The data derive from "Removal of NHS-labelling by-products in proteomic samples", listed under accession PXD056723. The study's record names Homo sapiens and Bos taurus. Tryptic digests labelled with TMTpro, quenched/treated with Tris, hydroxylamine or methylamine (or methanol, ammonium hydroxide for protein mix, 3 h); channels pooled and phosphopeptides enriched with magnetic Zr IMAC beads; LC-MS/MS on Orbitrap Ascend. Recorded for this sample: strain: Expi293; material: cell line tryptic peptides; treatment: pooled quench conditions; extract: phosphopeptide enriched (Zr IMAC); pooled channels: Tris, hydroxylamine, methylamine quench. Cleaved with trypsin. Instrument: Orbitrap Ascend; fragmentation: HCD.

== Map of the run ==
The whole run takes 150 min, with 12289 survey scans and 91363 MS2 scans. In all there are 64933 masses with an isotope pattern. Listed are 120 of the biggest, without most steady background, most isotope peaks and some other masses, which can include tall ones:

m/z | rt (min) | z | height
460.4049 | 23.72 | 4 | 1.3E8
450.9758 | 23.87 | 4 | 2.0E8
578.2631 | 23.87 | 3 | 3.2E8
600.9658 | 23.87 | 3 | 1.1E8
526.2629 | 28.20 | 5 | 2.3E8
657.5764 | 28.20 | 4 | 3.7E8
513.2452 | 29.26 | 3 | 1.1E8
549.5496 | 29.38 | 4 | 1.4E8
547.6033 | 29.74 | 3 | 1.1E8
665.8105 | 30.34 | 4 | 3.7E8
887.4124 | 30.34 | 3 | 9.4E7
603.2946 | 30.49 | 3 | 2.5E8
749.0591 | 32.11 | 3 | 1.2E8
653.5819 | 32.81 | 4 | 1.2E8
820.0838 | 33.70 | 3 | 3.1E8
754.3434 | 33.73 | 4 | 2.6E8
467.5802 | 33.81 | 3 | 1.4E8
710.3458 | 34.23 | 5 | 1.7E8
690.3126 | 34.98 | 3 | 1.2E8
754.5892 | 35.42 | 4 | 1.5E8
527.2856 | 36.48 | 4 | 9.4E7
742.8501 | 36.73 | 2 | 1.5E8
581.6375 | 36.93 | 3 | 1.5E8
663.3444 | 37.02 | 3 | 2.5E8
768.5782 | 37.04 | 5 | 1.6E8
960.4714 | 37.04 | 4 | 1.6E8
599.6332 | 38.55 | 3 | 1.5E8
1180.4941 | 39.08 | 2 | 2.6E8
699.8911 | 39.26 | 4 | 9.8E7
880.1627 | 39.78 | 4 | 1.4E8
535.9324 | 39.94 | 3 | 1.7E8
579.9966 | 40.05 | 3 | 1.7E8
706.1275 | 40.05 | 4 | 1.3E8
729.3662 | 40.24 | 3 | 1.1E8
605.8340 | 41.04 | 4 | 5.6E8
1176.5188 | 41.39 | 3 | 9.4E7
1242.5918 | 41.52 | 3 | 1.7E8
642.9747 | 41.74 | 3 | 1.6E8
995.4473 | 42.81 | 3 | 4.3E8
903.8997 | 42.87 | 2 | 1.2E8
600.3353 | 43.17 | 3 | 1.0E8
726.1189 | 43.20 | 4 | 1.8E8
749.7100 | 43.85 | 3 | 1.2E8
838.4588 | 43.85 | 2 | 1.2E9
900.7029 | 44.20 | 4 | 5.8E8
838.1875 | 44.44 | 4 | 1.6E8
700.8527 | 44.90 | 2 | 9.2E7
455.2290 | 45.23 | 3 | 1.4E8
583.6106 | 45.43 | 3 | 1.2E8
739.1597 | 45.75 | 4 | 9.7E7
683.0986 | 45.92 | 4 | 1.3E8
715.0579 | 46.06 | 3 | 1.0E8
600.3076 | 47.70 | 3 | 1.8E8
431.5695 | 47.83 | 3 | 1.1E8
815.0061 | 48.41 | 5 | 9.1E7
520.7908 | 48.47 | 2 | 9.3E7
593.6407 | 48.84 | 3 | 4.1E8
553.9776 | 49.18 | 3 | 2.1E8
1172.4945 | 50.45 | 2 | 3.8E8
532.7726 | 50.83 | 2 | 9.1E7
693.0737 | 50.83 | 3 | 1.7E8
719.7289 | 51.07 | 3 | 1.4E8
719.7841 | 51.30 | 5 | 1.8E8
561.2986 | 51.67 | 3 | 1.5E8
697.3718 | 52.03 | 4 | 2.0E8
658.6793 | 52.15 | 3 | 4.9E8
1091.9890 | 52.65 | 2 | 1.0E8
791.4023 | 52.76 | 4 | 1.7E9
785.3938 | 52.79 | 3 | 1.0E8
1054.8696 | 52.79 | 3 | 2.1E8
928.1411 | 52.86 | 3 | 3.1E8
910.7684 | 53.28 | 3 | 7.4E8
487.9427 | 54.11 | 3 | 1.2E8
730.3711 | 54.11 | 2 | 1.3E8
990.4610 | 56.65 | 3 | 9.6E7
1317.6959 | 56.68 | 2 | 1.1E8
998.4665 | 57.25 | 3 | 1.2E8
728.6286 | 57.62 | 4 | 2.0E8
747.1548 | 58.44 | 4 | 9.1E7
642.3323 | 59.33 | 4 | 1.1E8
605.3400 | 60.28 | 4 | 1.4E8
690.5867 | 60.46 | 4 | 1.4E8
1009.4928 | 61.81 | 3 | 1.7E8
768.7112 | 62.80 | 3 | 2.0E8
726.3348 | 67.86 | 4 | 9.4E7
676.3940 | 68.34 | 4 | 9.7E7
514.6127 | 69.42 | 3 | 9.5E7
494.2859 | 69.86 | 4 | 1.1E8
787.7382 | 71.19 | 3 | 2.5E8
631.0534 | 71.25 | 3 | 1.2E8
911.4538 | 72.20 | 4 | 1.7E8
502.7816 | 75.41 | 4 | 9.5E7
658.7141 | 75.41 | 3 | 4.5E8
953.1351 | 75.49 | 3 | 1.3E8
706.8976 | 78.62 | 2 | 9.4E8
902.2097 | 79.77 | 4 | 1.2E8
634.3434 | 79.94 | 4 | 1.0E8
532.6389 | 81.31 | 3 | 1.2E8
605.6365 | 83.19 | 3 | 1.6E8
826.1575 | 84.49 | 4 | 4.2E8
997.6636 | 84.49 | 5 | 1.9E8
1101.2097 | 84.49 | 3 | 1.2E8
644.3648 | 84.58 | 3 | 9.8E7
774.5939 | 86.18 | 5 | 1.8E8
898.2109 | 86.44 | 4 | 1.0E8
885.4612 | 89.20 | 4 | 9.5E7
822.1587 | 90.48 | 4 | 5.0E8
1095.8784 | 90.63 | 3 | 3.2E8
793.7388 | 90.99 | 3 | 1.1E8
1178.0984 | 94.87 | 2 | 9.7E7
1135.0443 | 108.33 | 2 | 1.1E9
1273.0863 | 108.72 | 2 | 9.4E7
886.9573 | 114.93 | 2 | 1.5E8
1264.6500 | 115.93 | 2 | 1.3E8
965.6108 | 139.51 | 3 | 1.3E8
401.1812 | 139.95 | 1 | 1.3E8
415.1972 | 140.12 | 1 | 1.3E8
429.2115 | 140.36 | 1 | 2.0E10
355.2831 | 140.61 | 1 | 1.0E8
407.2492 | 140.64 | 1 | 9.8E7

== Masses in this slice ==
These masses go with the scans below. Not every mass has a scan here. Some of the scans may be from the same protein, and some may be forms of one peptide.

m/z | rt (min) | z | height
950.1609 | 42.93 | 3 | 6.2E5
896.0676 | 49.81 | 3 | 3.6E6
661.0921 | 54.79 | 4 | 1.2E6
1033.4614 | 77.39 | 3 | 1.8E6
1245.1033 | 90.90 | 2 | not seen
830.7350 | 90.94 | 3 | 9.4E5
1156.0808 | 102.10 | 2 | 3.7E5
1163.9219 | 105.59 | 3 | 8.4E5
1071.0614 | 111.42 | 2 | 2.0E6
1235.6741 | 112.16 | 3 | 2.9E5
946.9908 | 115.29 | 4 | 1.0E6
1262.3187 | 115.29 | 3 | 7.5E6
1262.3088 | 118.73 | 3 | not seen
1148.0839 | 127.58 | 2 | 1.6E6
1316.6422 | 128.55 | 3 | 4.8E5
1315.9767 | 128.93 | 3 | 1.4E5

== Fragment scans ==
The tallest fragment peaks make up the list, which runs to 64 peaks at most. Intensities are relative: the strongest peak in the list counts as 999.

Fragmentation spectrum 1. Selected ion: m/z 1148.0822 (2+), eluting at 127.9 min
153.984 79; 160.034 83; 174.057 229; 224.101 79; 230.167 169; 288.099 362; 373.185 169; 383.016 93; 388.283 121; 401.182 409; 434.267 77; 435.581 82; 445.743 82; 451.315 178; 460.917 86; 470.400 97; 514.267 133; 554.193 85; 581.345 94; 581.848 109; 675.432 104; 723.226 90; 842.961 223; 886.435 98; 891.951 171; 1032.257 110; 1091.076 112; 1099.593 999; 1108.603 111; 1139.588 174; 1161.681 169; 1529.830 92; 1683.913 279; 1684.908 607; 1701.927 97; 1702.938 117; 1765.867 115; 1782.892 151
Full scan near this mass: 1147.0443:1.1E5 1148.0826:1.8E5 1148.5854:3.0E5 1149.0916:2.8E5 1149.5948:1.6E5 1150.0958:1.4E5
First choice: [Acetyl]-MNLLPNIES[Phospho]PVTRQEK[TMTpro]
Posterior probability: 90%
From: 26S proteasome regulatory subunit 6A (PSMC3, P17980)
What each peak is:
m/z 174.06: b1
m/z 288.10: b2
m/z 373.19: a3
m/z 401.18: b3
m/z 451.32: y1
m/z 514.27: b4
m/z 1161.68: y7
m/z 1683.91: y12-H3PO4

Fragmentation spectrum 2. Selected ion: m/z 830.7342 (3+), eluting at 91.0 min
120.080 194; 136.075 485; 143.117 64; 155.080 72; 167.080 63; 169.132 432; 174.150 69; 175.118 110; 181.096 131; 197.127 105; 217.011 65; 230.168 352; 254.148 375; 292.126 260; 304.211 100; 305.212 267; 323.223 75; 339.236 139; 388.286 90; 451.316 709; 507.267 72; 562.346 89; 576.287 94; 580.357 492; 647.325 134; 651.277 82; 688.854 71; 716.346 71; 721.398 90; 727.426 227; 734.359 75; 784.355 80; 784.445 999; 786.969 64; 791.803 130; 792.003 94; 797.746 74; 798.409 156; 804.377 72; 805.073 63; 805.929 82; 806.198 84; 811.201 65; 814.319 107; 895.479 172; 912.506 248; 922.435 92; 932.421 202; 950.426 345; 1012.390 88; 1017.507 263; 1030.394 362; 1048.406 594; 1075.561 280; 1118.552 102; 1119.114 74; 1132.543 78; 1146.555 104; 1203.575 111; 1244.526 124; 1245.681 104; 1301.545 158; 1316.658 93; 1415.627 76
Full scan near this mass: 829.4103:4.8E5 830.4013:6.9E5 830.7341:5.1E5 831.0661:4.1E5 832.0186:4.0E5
First choice: [TMTpro]-SDS[Phospho]ASSEPVGIYQGFEK[TMTpro] via the M+1 peak
Posterior probability: 90%
Other possibilities: [TMTpro]-SDSAS[Phospho]SEPVGIYQGFEK[TMTpro] via the M+1 peak (prob. 5%)
The fragments leave the site open.
From: Protein kinase C delta type (PRKCD, Q05655)
What each peak is (best match):
m/z 120.08: immonium F
m/z 136.08: immonium Y
m/z 169.13: internal PV-CO
m/z 197.13: internal PV
m/z 254.15: internal PVG
m/z 292.13: internal YQ
m/z 305.21: intact tag
m/z 451.32: y1
m/z 507.27: b2
m/z 562.35: y2-H2O
m/z 576.29: b3-H3PO4
m/z 580.36: y2
m/z 647.33: b4-H3PO4
m/z 721.40: y10²⁺
m/z 727.43: y3
m/z 734.36: b5-H3PO4
m/z 784.45: y4
m/z 797.75: precursor-H3PO4³⁺
m/z 814.32: b5-H2O
m/z 895.48: y5-NH3
m/z 912.51: y5
m/z 950.43: b7-H3PO4
m/z 1030.39: b7-H2O
m/z 1048.41: b7
m/z 1075.56: y6
m/z 1146.56: b9-H3PO4
m/z 1203.58: b10-H3PO4
m/z 1244.53: b9
m/z 1301.55: b10
m/z 1316.66: b11-H3PO4

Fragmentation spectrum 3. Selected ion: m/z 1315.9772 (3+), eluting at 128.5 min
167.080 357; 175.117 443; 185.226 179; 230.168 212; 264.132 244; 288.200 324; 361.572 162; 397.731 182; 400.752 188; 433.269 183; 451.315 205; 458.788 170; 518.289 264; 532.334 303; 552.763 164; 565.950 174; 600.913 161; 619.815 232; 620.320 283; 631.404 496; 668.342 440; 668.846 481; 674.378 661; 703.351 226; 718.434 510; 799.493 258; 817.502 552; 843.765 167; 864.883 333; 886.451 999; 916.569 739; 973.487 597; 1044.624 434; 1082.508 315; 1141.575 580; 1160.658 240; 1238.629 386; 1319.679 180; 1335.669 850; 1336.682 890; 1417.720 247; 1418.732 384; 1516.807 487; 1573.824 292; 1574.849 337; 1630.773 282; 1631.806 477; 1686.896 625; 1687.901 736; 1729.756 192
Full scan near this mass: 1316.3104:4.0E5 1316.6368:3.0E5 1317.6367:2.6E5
First choice: [TMTpro]-QVVSVVQDEEVGLPFEASPES[Phospho]PPPASPDGVTEIR
Posterior probability: 90%
Other possibilities: [TMTpro]-QVVSVVQDEEVGLPFEAS[Phospho]PESPPPASPDGVTEIR (prob. 10%)
The fragments leave the site open.
From: Protein Niban 2 (NIBAN2, Q96TA1)
What each peak is (best match):
m/z 175.12: y1
m/z 288.20: y2
m/z 433.27: b1
m/z 518.29: y4
m/z 532.33: b2
m/z 619.82: y12²⁺
m/z 620.32: y12²⁺ iso1
m/z 631.40: b3
m/z 668.34: y13²⁺
m/z 668.85: y13²⁺ iso1
m/z 674.38: y6
m/z 718.43: b4
m/z 799.49: b5-H2O
m/z 817.50: b5
m/z 864.88: y16²⁺
m/z 886.45: y8
m/z 916.57: b6
m/z 973.49: y9
m/z 1044.62: b7
m/z 1141.58: y11
m/z 1238.63: y12
m/z 1335.67: y13
m/z 1336.68: y13 iso1
m/z 1516.81: b11
m/z 1573.82: b12
m/z 1686.90: b13
m/z 1687.90: b13 iso1

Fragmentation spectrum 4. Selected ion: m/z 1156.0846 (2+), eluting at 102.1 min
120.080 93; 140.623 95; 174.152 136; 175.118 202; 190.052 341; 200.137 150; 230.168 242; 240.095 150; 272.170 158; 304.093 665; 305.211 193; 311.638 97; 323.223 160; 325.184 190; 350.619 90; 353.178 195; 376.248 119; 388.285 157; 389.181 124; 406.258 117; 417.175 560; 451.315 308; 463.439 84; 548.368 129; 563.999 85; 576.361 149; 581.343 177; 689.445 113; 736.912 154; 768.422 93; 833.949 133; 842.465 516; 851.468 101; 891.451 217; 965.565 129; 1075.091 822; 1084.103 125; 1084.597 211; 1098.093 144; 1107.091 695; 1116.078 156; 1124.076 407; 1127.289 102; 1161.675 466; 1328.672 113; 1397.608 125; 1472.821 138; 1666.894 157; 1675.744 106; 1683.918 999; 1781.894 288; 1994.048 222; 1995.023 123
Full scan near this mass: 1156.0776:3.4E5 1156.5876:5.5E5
First choice: [Acetyl]-M[Oxidation]NLLPNIES[Phospho]PVTRQEK[TMTpro]
Posterior probability: 99%
From: 26S proteasome regulatory subunit 6A (PSMC3, P17980)
What each peak is:
m/z 190.05: b1
m/z 240.10: b2-CH4SO
m/z 304.09: b2
m/z 305.21: intact tag
m/z 325.18: internal LPN
m/z 353.18: b3-CH4SO
m/z 389.18: a3
m/z 417.18: b3
m/z 451.32: y1
m/z 736.91: y10-H3PO4²⁺
m/z 842.47: y12-H3PO4²⁺
m/z 891.45: y12²⁺
m/z 965.57: y5
m/z 1107.09: precursor-H3PO4²⁺
m/z 1124.08: precursor-CH4SO²⁺
m/z 1161.68: y7
m/z 1328.67: y8
m/z 1472.82: y10-H3PO4
m/z 1683.92: y12-H3PO4
m/z 1781.89: y12

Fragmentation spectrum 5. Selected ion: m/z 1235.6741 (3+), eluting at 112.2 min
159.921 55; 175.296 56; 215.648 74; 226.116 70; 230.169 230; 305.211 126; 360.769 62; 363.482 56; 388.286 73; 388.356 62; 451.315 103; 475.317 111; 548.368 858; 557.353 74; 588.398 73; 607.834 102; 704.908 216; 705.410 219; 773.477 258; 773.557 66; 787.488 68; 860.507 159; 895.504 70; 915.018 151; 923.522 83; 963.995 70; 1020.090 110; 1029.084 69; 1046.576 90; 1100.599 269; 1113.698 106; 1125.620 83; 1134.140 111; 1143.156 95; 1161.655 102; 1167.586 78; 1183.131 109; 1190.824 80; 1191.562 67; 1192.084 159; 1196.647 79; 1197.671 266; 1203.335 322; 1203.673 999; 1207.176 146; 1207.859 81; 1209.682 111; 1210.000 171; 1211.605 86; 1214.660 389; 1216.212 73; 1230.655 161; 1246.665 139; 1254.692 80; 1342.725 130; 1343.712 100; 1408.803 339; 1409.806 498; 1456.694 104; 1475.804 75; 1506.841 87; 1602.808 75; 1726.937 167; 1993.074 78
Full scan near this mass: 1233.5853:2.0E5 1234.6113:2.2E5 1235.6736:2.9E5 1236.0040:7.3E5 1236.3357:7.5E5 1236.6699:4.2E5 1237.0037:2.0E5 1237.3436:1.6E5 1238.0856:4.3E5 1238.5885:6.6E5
First choice: [TMTpro]-GLLAQGLRPES[Phospho]PPPAGPLLNGAPAGESPQPK[TMTpro]
Posterior probability: 90%
From: Protein Niban 2 (NIBAN2, Q96TA1)
What each peak is:
m/z 226.12: internal PAG
m/z 305.21: intact tag
m/z 451.32: y1
m/z 475.32: b2
m/z 548.37: y2
m/z 557.35: b8²⁺
m/z 588.40: b3
m/z 607.83: y9²⁺
m/z 704.91: b11-H3PO4²⁺
m/z 705.41: b11-H3PO4²⁺ iso1
m/z 773.48: y4
m/z 787.49: b5
m/z 860.51: y5
m/z 1046.58: y7
m/z 1113.70: b8
m/z 1161.66: b21-H3PO4²⁺
m/z 1196.65: y9-H2O
m/z 1214.66: y9
m/z 1342.73: y11
m/z 1408.80: b11-H3PO4
m/z 1409.81: b11-H3PO4 iso1

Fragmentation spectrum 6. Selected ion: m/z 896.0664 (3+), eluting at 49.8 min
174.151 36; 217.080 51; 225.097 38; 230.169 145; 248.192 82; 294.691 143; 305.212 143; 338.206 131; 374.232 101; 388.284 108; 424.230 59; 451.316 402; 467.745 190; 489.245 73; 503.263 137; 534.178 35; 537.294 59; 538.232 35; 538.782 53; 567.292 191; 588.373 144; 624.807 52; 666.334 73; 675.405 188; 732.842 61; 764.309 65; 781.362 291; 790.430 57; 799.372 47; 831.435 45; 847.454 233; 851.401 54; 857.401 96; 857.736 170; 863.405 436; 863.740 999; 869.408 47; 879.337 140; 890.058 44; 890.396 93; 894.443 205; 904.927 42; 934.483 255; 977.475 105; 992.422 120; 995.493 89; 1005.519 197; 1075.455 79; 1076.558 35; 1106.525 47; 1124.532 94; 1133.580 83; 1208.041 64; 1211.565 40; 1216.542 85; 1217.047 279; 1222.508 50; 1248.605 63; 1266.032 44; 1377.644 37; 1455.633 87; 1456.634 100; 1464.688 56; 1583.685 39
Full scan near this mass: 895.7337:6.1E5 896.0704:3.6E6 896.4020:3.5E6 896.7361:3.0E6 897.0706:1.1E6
First choice: [TMTpro]-S[Phospho]YEDLTESEDGAASGDSHK[TMTpro]
Posterior probability: 99%
From: Vacuolar fusion protein MON1 homolog A (MON1A, Q86VX9)
What each peak is:
m/z 217.08: internal ES
m/z 225.10: internal SH
m/z 294.69: y2²⁺
m/z 305.21: intact tag
m/z 338.21: y3²⁺
m/z 424.23: y5²⁺
m/z 451.32: y1
m/z 467.75: y6²⁺
m/z 503.26: y7²⁺
m/z 537.29: b2-H3PO4
m/z 538.78: y8²⁺
m/z 567.29: y9²⁺
m/z 588.37: y2
m/z 624.81: y10²⁺
m/z 666.33: b3-H3PO4
m/z 675.41: y3
m/z 732.84: y12²⁺
m/z 764.31: b3
m/z 781.36: b4-H3PO4
m/z 790.43: y4
m/z 847.45: y5
m/z 863.41: precursor-H3PO4³⁺
m/z 863.74: precursor-H3PO4³⁺ iso1
m/z 879.34: b4
m/z 890.06: precursor-H2O³⁺
m/z 890.40: precursor-NH3³⁺
m/z 894.44: b5-H3PO4
m/z 934.48: y6
m/z 992.42: b5
m/z 995.49: b6-H3PO4
m/z 1005.52: y7
m/z 1075.46: b6-H2O
m/z 1076.56: y8
m/z 1124.53: b7-H3PO4
m/z 1133.58: y9
m/z 1211.57: b8-H3PO4
m/z 1222.51: b7
m/z 1248.61: y10
m/z 1377.64: y11
m/z 1455.63: b10-H3PO4
m/z 1456.63: b10-H3PO4 iso1
m/z 1464.69: y12
m/z 1583.69: b12-H3PO4

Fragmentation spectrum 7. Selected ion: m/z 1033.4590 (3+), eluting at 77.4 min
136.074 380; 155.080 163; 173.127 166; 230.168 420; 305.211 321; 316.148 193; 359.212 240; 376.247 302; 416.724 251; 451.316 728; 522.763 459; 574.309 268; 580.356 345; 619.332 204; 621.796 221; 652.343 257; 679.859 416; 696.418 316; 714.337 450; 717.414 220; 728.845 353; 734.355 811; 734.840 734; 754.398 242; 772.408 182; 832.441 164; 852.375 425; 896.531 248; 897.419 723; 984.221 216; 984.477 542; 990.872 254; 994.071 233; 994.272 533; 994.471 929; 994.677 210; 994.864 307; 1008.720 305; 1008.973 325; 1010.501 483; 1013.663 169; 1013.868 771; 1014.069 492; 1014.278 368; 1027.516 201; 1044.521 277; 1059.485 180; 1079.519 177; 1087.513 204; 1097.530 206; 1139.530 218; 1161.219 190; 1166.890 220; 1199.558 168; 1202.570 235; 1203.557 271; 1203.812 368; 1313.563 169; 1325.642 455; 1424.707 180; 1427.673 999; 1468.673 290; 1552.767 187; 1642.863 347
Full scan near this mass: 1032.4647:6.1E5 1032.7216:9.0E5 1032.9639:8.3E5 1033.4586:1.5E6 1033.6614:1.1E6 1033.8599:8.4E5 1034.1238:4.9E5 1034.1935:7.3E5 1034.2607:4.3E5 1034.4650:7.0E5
First choice: [TMTpro]-AES[Phospho]PTPGMAQGMEPGAGQEGAMFVHAR
Posterior probability: 60%
From: Vacuolar fusion protein MON1 homolog A (MON1A, Q86VX9), if the peptide is right
What each peak is:
m/z 376.25: b1
m/z 574.31: b3-H3PO4
m/z 714.34: y14²⁺
m/z 772.41: b5-H3PO4
m/z 852.38: b5-H2O
m/z 1202.57: y11
m/z 1427.67: y14

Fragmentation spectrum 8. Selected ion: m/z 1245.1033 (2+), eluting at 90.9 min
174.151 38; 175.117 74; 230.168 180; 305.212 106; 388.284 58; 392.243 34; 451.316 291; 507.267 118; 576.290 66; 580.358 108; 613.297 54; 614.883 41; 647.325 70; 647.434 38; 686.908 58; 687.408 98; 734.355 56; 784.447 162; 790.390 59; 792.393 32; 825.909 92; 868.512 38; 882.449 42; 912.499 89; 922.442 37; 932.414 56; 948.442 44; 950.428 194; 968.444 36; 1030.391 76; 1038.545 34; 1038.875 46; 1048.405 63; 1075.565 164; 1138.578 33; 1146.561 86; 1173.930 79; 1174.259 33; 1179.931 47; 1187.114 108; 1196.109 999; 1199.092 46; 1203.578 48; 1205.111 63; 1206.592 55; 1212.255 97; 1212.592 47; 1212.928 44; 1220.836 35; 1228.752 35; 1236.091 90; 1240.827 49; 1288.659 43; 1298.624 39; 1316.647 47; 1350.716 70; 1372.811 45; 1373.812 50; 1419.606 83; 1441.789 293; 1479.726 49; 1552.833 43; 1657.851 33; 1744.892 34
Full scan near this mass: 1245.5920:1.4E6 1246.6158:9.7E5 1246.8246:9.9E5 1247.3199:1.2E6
First choice: [TMTpro]-SDS[Phospho]ASSEPVGIYQGFEK[TMTpro]
Posterior probability: 95%
From: Protein kinase C delta type (PRKCD, Q05655)
What each peak is:
m/z 305.21: intact tag
m/z 392.24: b1
m/z 451.32: y1
m/z 507.27: b2
m/z 576.29: b3-H3PO4
m/z 580.36: y2
m/z 647.33: b4-H3PO4
m/z 734.36: b5-H3PO4
m/z 784.45: y4
m/z 912.50: y5
m/z 950.43: b7-H3PO4
m/z 1030.39: b7-H2O
m/z 1048.41: b7
m/z 1075.57: y6
m/z 1196.11: precursor-H3PO4²⁺
m/z 1203.58: b10-H3PO4
m/z 1236.09: precursor-H2O²⁺
m/z 1316.65: b11-H3PO4
m/z 1441.79: y10
m/z 1479.73: b12-H3PO4
m/z 1552.83: y11-H2O
m/z 1657.85: y12
m/z 1744.89: y13

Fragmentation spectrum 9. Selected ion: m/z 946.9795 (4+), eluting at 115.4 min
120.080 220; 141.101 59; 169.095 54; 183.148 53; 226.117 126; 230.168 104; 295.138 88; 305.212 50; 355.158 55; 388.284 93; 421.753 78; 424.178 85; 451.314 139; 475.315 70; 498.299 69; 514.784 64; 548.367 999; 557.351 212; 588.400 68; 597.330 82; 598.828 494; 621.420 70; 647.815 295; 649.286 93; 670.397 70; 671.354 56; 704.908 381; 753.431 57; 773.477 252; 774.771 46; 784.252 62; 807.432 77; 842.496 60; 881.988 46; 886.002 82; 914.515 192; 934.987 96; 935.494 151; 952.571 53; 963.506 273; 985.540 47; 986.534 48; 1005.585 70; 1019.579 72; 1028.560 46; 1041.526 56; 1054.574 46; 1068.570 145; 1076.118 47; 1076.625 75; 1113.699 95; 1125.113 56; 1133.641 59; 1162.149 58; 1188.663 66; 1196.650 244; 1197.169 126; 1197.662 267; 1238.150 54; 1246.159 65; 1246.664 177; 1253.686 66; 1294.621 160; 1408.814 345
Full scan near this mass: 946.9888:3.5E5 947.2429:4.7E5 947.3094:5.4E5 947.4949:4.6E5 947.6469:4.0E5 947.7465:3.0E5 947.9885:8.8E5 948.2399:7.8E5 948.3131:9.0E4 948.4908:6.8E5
Relative to scan 5, this peptide measures about 79.89 Da heavier. Recurring here: that scan's b2, b3, b8, b8²⁺, y1, y2 and y4.
First choice: [TMTpro]-GLLAQGLRPES[Phospho]PPPAGPLLNGAPAGES[Phospho]PQPK[TMTpro]
Posterior probability: 90%
From: Protein Niban 2 (NIBAN2, Q96TA1)
What each peak is:
m/z 141.10: internal PA-CO
m/z 169.10: internal PA
m/z 226.12: internal PQ
m/z 305.21: intact tag
m/z 355.16: internal PAGE
m/z 421.75: y5-H3PO4²⁺
m/z 451.31: y1
m/z 475.32: b2
m/z 514.78: y7-H3PO4²⁺
m/z 548.37: y2
m/z 557.35: b8²⁺
m/z 588.40: b3
m/z 598.83: y9-H3PO4²⁺
m/z 647.82: y9²⁺
m/z 670.40: b10²⁺
m/z 704.91: b11-H3PO4²⁺
m/z 753.43: b12-H3PO4²⁺
m/z 773.48: y4
m/z 842.50: y5-H3PO4
m/z 886.00: b15-H3PO4²⁺
m/z 914.52: b16-H3PO4²⁺
m/z 934.99: b15²⁺
m/z 935.49: b15²⁺ iso1
m/z 963.51: b16²⁺
m/z 1019.58: b18-H3PO4²⁺
m/z 1028.56: y7-H3PO4
m/z 1068.57: b18²⁺
m/z 1076.12: b19-H3PO4²⁺
m/z 1076.63: b19-H3PO4²⁺ iso1
m/z 1113.70: b8
m/z 1125.11: b19²⁺
m/z 1196.65: y9-H3PO4
m/z 1197.17: b22-H3PO4²⁺
m/z 1197.66: b22-H3PO4²⁺ iso1
m/z 1246.16: b22²⁺
m/z 1246.66: b22²⁺ iso1
m/z 1294.62: y9
m/z 1408.81: b11-H3PO4

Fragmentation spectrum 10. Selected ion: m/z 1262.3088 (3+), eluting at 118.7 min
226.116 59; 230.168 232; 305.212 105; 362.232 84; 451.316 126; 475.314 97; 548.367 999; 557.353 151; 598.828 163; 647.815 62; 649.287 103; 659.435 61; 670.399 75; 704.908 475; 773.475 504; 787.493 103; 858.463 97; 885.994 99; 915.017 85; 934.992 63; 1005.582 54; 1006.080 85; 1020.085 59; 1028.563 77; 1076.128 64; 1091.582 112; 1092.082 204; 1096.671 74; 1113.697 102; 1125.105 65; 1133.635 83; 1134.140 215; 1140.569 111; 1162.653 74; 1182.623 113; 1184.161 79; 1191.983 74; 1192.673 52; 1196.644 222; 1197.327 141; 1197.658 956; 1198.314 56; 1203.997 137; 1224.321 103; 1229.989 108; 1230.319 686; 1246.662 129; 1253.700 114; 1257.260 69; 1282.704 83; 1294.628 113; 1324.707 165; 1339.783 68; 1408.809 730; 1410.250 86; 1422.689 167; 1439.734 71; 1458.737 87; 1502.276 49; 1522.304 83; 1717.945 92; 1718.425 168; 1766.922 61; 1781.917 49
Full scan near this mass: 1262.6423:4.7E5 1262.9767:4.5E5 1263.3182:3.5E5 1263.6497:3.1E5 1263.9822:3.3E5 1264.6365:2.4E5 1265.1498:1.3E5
Same neutral mass as scan 9, at another charge, but 3 min later. The peaks in common include scan 9's b10²⁺, b15²⁺, b19²⁺, y1, y2, y4, y9 and y9²⁺.
First choice: [TMTpro]-GLLAQGLRPES[Phospho]PPPAGPLLNGAPAGES[Phospho]PQPK[TMTpro]
Posterior probability: 99%
From: Protein Niban 2 (NIBAN2, Q96TA1)
What each peak is:
m/z 226.12: internal PQ
m/z 305.21: intact tag
m/z 362.23: b1
m/z 451.32: y1
m/z 475.31: b2
m/z 548.37: y2
m/z 557.35: b8²⁺
m/z 598.83: y9-H3PO4²⁺
m/z 647.82: y9²⁺
m/z 659.44: b4
m/z 670.40: b10²⁺
m/z 704.91: b11-H3PO4²⁺
m/z 773.48: y4
m/z 787.49: b5
m/z 885.99: b15-H3PO4²⁺
m/z 934.99: b15²⁺
m/z 1028.56: y7-H3PO4
m/z 1076.13: b19-H3PO4²⁺
m/z 1096.67: b8-NH3
m/z 1113.70: b8
m/z 1125.11: b19²⁺
m/z 1196.64: y9-H3PO4
m/z 1294.63: y9
m/z 1324.71: y11-H3PO4
m/z 1339.78: b10
m/z 1408.81: b11-H3PO4
m/z 1422.69: y11

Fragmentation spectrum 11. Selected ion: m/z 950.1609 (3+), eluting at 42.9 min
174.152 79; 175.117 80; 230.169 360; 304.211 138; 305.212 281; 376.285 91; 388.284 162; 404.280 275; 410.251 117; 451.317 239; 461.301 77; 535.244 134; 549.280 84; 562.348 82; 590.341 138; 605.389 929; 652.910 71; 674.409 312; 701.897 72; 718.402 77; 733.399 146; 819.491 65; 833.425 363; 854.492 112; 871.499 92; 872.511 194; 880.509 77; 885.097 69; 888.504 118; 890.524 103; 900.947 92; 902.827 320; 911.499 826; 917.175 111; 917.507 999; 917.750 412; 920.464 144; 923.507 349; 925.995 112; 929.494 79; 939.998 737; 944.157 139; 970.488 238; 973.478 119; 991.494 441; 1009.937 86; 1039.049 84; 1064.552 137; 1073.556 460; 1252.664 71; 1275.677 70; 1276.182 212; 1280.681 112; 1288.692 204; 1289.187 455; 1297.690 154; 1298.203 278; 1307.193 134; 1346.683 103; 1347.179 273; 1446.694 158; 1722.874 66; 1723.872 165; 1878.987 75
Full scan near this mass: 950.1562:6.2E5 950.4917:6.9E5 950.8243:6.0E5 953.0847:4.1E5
First choice: [TMTpro]-VGEQDSAPTQEK[TMTpro]PTS[Phospho]PGK[TMTpro]
Posterior probability: 99%
From: Isoform 4 of Sorbin and SH3 domain-containing protein 1 (SORBS1, Q9BX66-4) (or a close relative)
What each peak is:
m/z 305.21: intact tag
m/z 376.29: a1
m/z 404.28: b1
m/z 451.32: y1
m/z 461.30: b2
m/z 562.35: a3
m/z 590.34: b3
m/z 605.39: y3
m/z 652.91: y7-H3PO4²⁺
m/z 674.41: y4-H3PO4
m/z 701.90: y7²⁺
m/z 718.40: b4
m/z 833.43: b5
m/z 872.51: y6-H3PO4
m/z 880.51: y11-H3PO4²⁺
m/z 888.50: internal PTQEK[TMTpro]
m/z 917.51: precursor-H3PO4³⁺
m/z 920.46: b6
m/z 929.49: y11²⁺
m/z 940.00: b12²⁺
m/z 944.16: precursor-H2O³⁺
m/z 970.49: y6
m/z 973.48: b7-H2O
m/z 991.49: b7
m/z 1039.05: b14²⁺
m/z 1073.56: b15-H3PO4²⁺
m/z 1446.69: b11
m/z 1878.99: b12

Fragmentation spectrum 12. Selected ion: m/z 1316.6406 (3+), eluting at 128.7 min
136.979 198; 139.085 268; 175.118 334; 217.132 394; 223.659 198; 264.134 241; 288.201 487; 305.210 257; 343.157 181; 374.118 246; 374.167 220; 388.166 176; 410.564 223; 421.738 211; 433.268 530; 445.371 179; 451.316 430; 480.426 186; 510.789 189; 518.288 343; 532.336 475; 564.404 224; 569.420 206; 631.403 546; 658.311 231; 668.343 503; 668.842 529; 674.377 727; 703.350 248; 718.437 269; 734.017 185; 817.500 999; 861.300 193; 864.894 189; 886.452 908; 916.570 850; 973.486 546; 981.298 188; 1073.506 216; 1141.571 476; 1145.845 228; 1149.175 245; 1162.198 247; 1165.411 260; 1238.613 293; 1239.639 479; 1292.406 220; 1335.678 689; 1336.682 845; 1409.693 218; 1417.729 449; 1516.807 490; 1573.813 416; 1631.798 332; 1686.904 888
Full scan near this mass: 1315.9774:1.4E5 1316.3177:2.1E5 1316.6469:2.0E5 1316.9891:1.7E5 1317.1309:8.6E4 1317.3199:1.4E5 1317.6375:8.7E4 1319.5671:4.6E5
First choice: [TMTpro]-QVVSVVQDEEVGLPFEASPES[Phospho]PPPASPDGVTEIR via the M+2 peak
Posterior probability: 70%
Other possibilities: [TMTpro]-QVVSVVQDEEVGLPFEAS[Phospho]PESPPPASPDGVTEIR via the M+2 peak (prob. 30%)
The fragments leave the site open.
From: Protein Niban 2 (NIBAN2, Q96TA1)
What each peak is (best match):
m/z 175.12: y1
m/z 288.20: y2
m/z 305.21: intact tag
m/z 343.16: internal VQD
m/z 374.12: internal DEE
m/z 374.17: internal PFE
m/z 433.27: b1
m/z 518.29: y4
m/z 532.34: b2
m/z 631.40: b3
m/z 668.34: y13²⁺
m/z 668.84: y13²⁺ iso1
m/z 674.38: y6
m/z 718.44: b4
m/z 817.50: b5
m/z 864.89: y16²⁺
m/z 886.45: y8
m/z 916.57: b6
m/z 973.49: y9
m/z 1141.57: y11
m/z 1238.61: y12
m/z 1335.68: y13
m/z 1336.68: y13 iso1
m/z 1417.73: b10
m/z 1516.81: b11
m/z 1573.81: b12
m/z 1686.90: b13

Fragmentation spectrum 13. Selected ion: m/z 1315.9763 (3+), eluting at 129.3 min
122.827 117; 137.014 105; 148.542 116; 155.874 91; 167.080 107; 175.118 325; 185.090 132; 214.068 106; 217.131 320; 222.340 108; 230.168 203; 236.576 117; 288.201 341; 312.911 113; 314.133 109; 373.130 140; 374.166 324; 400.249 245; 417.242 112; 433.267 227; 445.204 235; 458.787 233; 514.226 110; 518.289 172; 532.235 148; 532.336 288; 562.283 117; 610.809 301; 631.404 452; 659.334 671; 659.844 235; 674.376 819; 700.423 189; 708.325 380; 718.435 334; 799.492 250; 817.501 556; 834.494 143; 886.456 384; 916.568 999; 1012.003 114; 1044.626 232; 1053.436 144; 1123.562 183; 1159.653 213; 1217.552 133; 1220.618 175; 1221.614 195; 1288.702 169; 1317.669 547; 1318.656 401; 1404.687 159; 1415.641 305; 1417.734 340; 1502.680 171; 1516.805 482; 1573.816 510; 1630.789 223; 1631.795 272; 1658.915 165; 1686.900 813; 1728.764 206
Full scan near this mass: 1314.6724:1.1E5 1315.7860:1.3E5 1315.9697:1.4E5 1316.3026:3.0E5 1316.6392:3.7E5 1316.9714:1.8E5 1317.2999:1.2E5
The same precursor as scan 3. A modification may sit on another residue here, which would move the fragments between the two sites. The peaks in common include that scan's b11, b12, b13, y1, y2, y4, y6 and y8.
First choice: [TMTpro]-QVVSVVQDEEVGLPFEASPESPPPAS[Phospho]PDGVTEIR
Posterior probability: 99%
From: Protein Niban 2 (NIBAN2, Q96TA1)
What each peak is:
m/z 167.08: internal SP-H2O
m/z 175.12: y1
m/z 185.09: internal SP
m/z 288.20: y2
m/z 314.13: internal SPE
m/z 373.13: internal QDE
m/z 374.17: internal PFE
m/z 417.24: y3
m/z 433.27: b1
m/z 445.20: internal PFEA
m/z 518.29: y4
m/z 532.24: internal PFEAS
m/z 532.34: b2
m/z 562.28: y11-H3PO4²⁺
m/z 610.81: y12-H3PO4²⁺
m/z 631.40: b3
m/z 659.33: y13-H3PO4²⁺
m/z 674.38: y6
m/z 700.42: b4-H2O
m/z 708.33: y13²⁺
m/z 718.44: b4
m/z 799.49: b5-H2O
m/z 817.50: b5
m/z 886.46: y8
m/z 916.57: b6
m/z 1044.63: b7
m/z 1123.56: y11-H3PO4
m/z 1159.65: b8
m/z 1220.62: y12-H3PO4
m/z 1221.61: y12-H3PO4 iso1
m/z 1288.70: b9
m/z 1317.67: y13-H3PO4
m/z 1404.69: y14-H3PO4
m/z 1415.64: y13
m/z 1417.73: b10
m/z 1502.68: y14
m/z 1516.81: b11
m/z 1573.82: b12
m/z 1630.79: y16-H3PO4
m/z 1631.80: y16-H3PO4 iso1
m/z 1658.92: a13
m/z 1686.90: b13
m/z 1728.76: y16

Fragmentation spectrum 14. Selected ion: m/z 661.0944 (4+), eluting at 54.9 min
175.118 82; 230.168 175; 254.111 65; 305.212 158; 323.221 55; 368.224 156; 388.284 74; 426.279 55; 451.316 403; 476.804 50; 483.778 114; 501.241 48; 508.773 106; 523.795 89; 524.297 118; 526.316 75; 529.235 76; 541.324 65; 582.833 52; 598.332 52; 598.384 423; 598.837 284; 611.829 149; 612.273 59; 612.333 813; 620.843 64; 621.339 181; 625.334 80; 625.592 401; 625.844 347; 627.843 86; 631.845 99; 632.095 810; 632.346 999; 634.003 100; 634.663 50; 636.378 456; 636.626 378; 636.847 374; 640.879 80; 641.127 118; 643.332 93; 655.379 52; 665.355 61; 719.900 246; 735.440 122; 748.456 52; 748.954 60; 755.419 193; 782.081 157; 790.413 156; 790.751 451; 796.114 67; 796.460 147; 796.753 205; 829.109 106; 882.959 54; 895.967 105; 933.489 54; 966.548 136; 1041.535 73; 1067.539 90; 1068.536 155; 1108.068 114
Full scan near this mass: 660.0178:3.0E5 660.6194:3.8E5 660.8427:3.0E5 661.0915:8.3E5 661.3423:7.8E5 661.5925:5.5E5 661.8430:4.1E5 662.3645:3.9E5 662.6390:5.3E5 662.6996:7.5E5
First choice: [TMTpro]-NK[TMTpro]TEDLEATS[Phospho]EHFK[TMTpro]
Posterior probability: 85%
Other possibilities: [TMTpro]-NK[TMTpro]TEDLEAT[Phospho]SEHFK[TMTpro] (prob. 15%)
The fragments leave the site open.
From: Vesicle-associated membrane protein 8 (VAMP8, Q9BV40)
What each peak is (best match):
m/z 305.21: intact tag
m/z 368.22: y3²⁺
m/z 426.28: b2²⁺
m/z 451.32: y1
m/z 476.80: b3²⁺
m/z 541.32: b4²⁺
m/z 598.38: y2
m/z 598.84: b5²⁺
m/z 655.38: b6²⁺
m/z 719.90: b7²⁺
m/z 735.44: y3
m/z 755.42: b8²⁺

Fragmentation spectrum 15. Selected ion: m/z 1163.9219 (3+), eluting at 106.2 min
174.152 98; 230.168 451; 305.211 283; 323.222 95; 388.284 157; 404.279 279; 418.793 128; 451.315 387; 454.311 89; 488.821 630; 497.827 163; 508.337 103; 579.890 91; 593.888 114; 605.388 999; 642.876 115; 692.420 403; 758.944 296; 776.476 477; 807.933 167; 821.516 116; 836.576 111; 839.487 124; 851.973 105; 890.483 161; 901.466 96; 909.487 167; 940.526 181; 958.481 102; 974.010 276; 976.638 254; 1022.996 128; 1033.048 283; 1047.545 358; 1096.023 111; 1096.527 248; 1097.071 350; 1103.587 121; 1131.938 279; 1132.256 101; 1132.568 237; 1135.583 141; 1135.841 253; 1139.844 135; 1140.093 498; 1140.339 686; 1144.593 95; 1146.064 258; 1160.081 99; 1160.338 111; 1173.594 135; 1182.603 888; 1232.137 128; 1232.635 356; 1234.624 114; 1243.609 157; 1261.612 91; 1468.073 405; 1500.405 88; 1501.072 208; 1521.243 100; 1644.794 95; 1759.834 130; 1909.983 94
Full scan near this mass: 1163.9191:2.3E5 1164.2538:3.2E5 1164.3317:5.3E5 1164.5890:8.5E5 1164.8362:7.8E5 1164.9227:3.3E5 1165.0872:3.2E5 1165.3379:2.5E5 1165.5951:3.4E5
First choice: [TMTpro]-VK[TMTpro]AM[Oxidation]EVDERPTEQY[Phospho]SDIGGLDK[TMTpro] via the M+1 peak
Posterior probability: 25%
Other possibilities: [TMTpro]-VK[TMTpro]AM[Oxidation]EVDERPTEQYS[Phospho]DIGGLDK[TMTpro] via the M+1 peak (prob. 10%)
The fragments leave the site open.
From: 26S proteasome regulatory subunit 6A (PSMC3, P17980), if the peptide is right
What each peak is (best match):
m/z 305.21: intact tag
m/z 404.28: b1
m/z 418.79: b2²⁺
m/z 451.32: y1
m/z 454.31: b3²⁺
m/z 836.58: b2
m/z 890.48: b10²⁺

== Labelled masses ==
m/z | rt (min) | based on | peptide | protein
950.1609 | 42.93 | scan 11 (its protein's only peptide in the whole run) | [TMTpro]-VGEQDSAPTQEK[TMTpro]PTS[Phospho]PGK[TMTpro] | SORBS1 (or a close relative) (rests on one peptide)
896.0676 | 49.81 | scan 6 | [TMTpro]-S[Phospho]YEDLTESEDGAASGDSHK[TMTpro] | MON1A
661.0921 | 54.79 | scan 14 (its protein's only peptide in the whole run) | [TMTpro]-NK[TMTpro]TEDLEATS[Phospho]EHFK[TMTpro] (site uncertain) | VAMP8 (rests on one peptide)
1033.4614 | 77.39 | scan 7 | [TMTpro]-AES[Phospho]PTPGMAQGMEPGAGQEGAMFVHAR (uncertain) | MON1A, if the peptide is right
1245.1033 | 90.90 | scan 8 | [TMTpro]-SDS[Phospho]ASSEPVGIYQGFEK[TMTpro] | PRKCD
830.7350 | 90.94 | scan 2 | [TMTpro]-SDS[Phospho]ASSEPVGIYQGFEK[TMTpro] via the M+1 peak (site uncertain) | PRKCD
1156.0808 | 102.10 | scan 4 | [Acetyl]-M[Oxidation]NLLPNIES[Phospho]PVTRQEK[TMTpro] | PSMC3
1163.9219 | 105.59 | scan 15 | [TMTpro]-VK[TMTpro]AM[Oxidation]EVDERPTEQY[Phospho]SDIGGLDK[TMTpro] via the M+1 peak (only a guess) | PSMC3, if the peptide is right
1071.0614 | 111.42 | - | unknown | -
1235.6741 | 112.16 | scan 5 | [TMTpro]-GLLAQGLRPES[Phospho]PPPAGPLLNGAPAGESPQPK[TMTpro] | NIBAN2
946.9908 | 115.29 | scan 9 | [TMTpro]-GLLAQGLRPES[Phospho]PPPAGPLLNGAPAGES[Phospho]PQPK[TMTpro] | NIBAN2
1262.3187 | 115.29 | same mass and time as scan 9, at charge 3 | [TMTpro]-GLLAQGLRPES[Phospho]PPPAGPLLNGAPAGES[Phospho]PQPK[TMTpro] | NIBAN2
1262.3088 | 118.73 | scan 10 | [TMTpro]-GLLAQGLRPES[Phospho]PPPAGPLLNGAPAGES[Phospho]PQPK[TMTpro] | NIBAN2
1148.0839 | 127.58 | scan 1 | [Acetyl]-MNLLPNIES[Phospho]PVTRQEK[TMTpro] | PSMC3
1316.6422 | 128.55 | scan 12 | [TMTpro]-QVVSVVQDEEVGLPFEASPES[Phospho]PPPASPDGVTEIR via the M+2 peak (site uncertain) | NIBAN2
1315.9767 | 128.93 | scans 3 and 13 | [TMTpro]-QVVSVVQDEEVGLPFEASPESPPPAS[Phospho]PDGVTEIR | NIBAN2

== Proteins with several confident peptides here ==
- Scans 3, 5, 9, 10, 12 and 13: 2 peptides of Protein Niban 2 (NIBAN2, Q96TA1). These scans cover residues 621-685 of its 746 residues.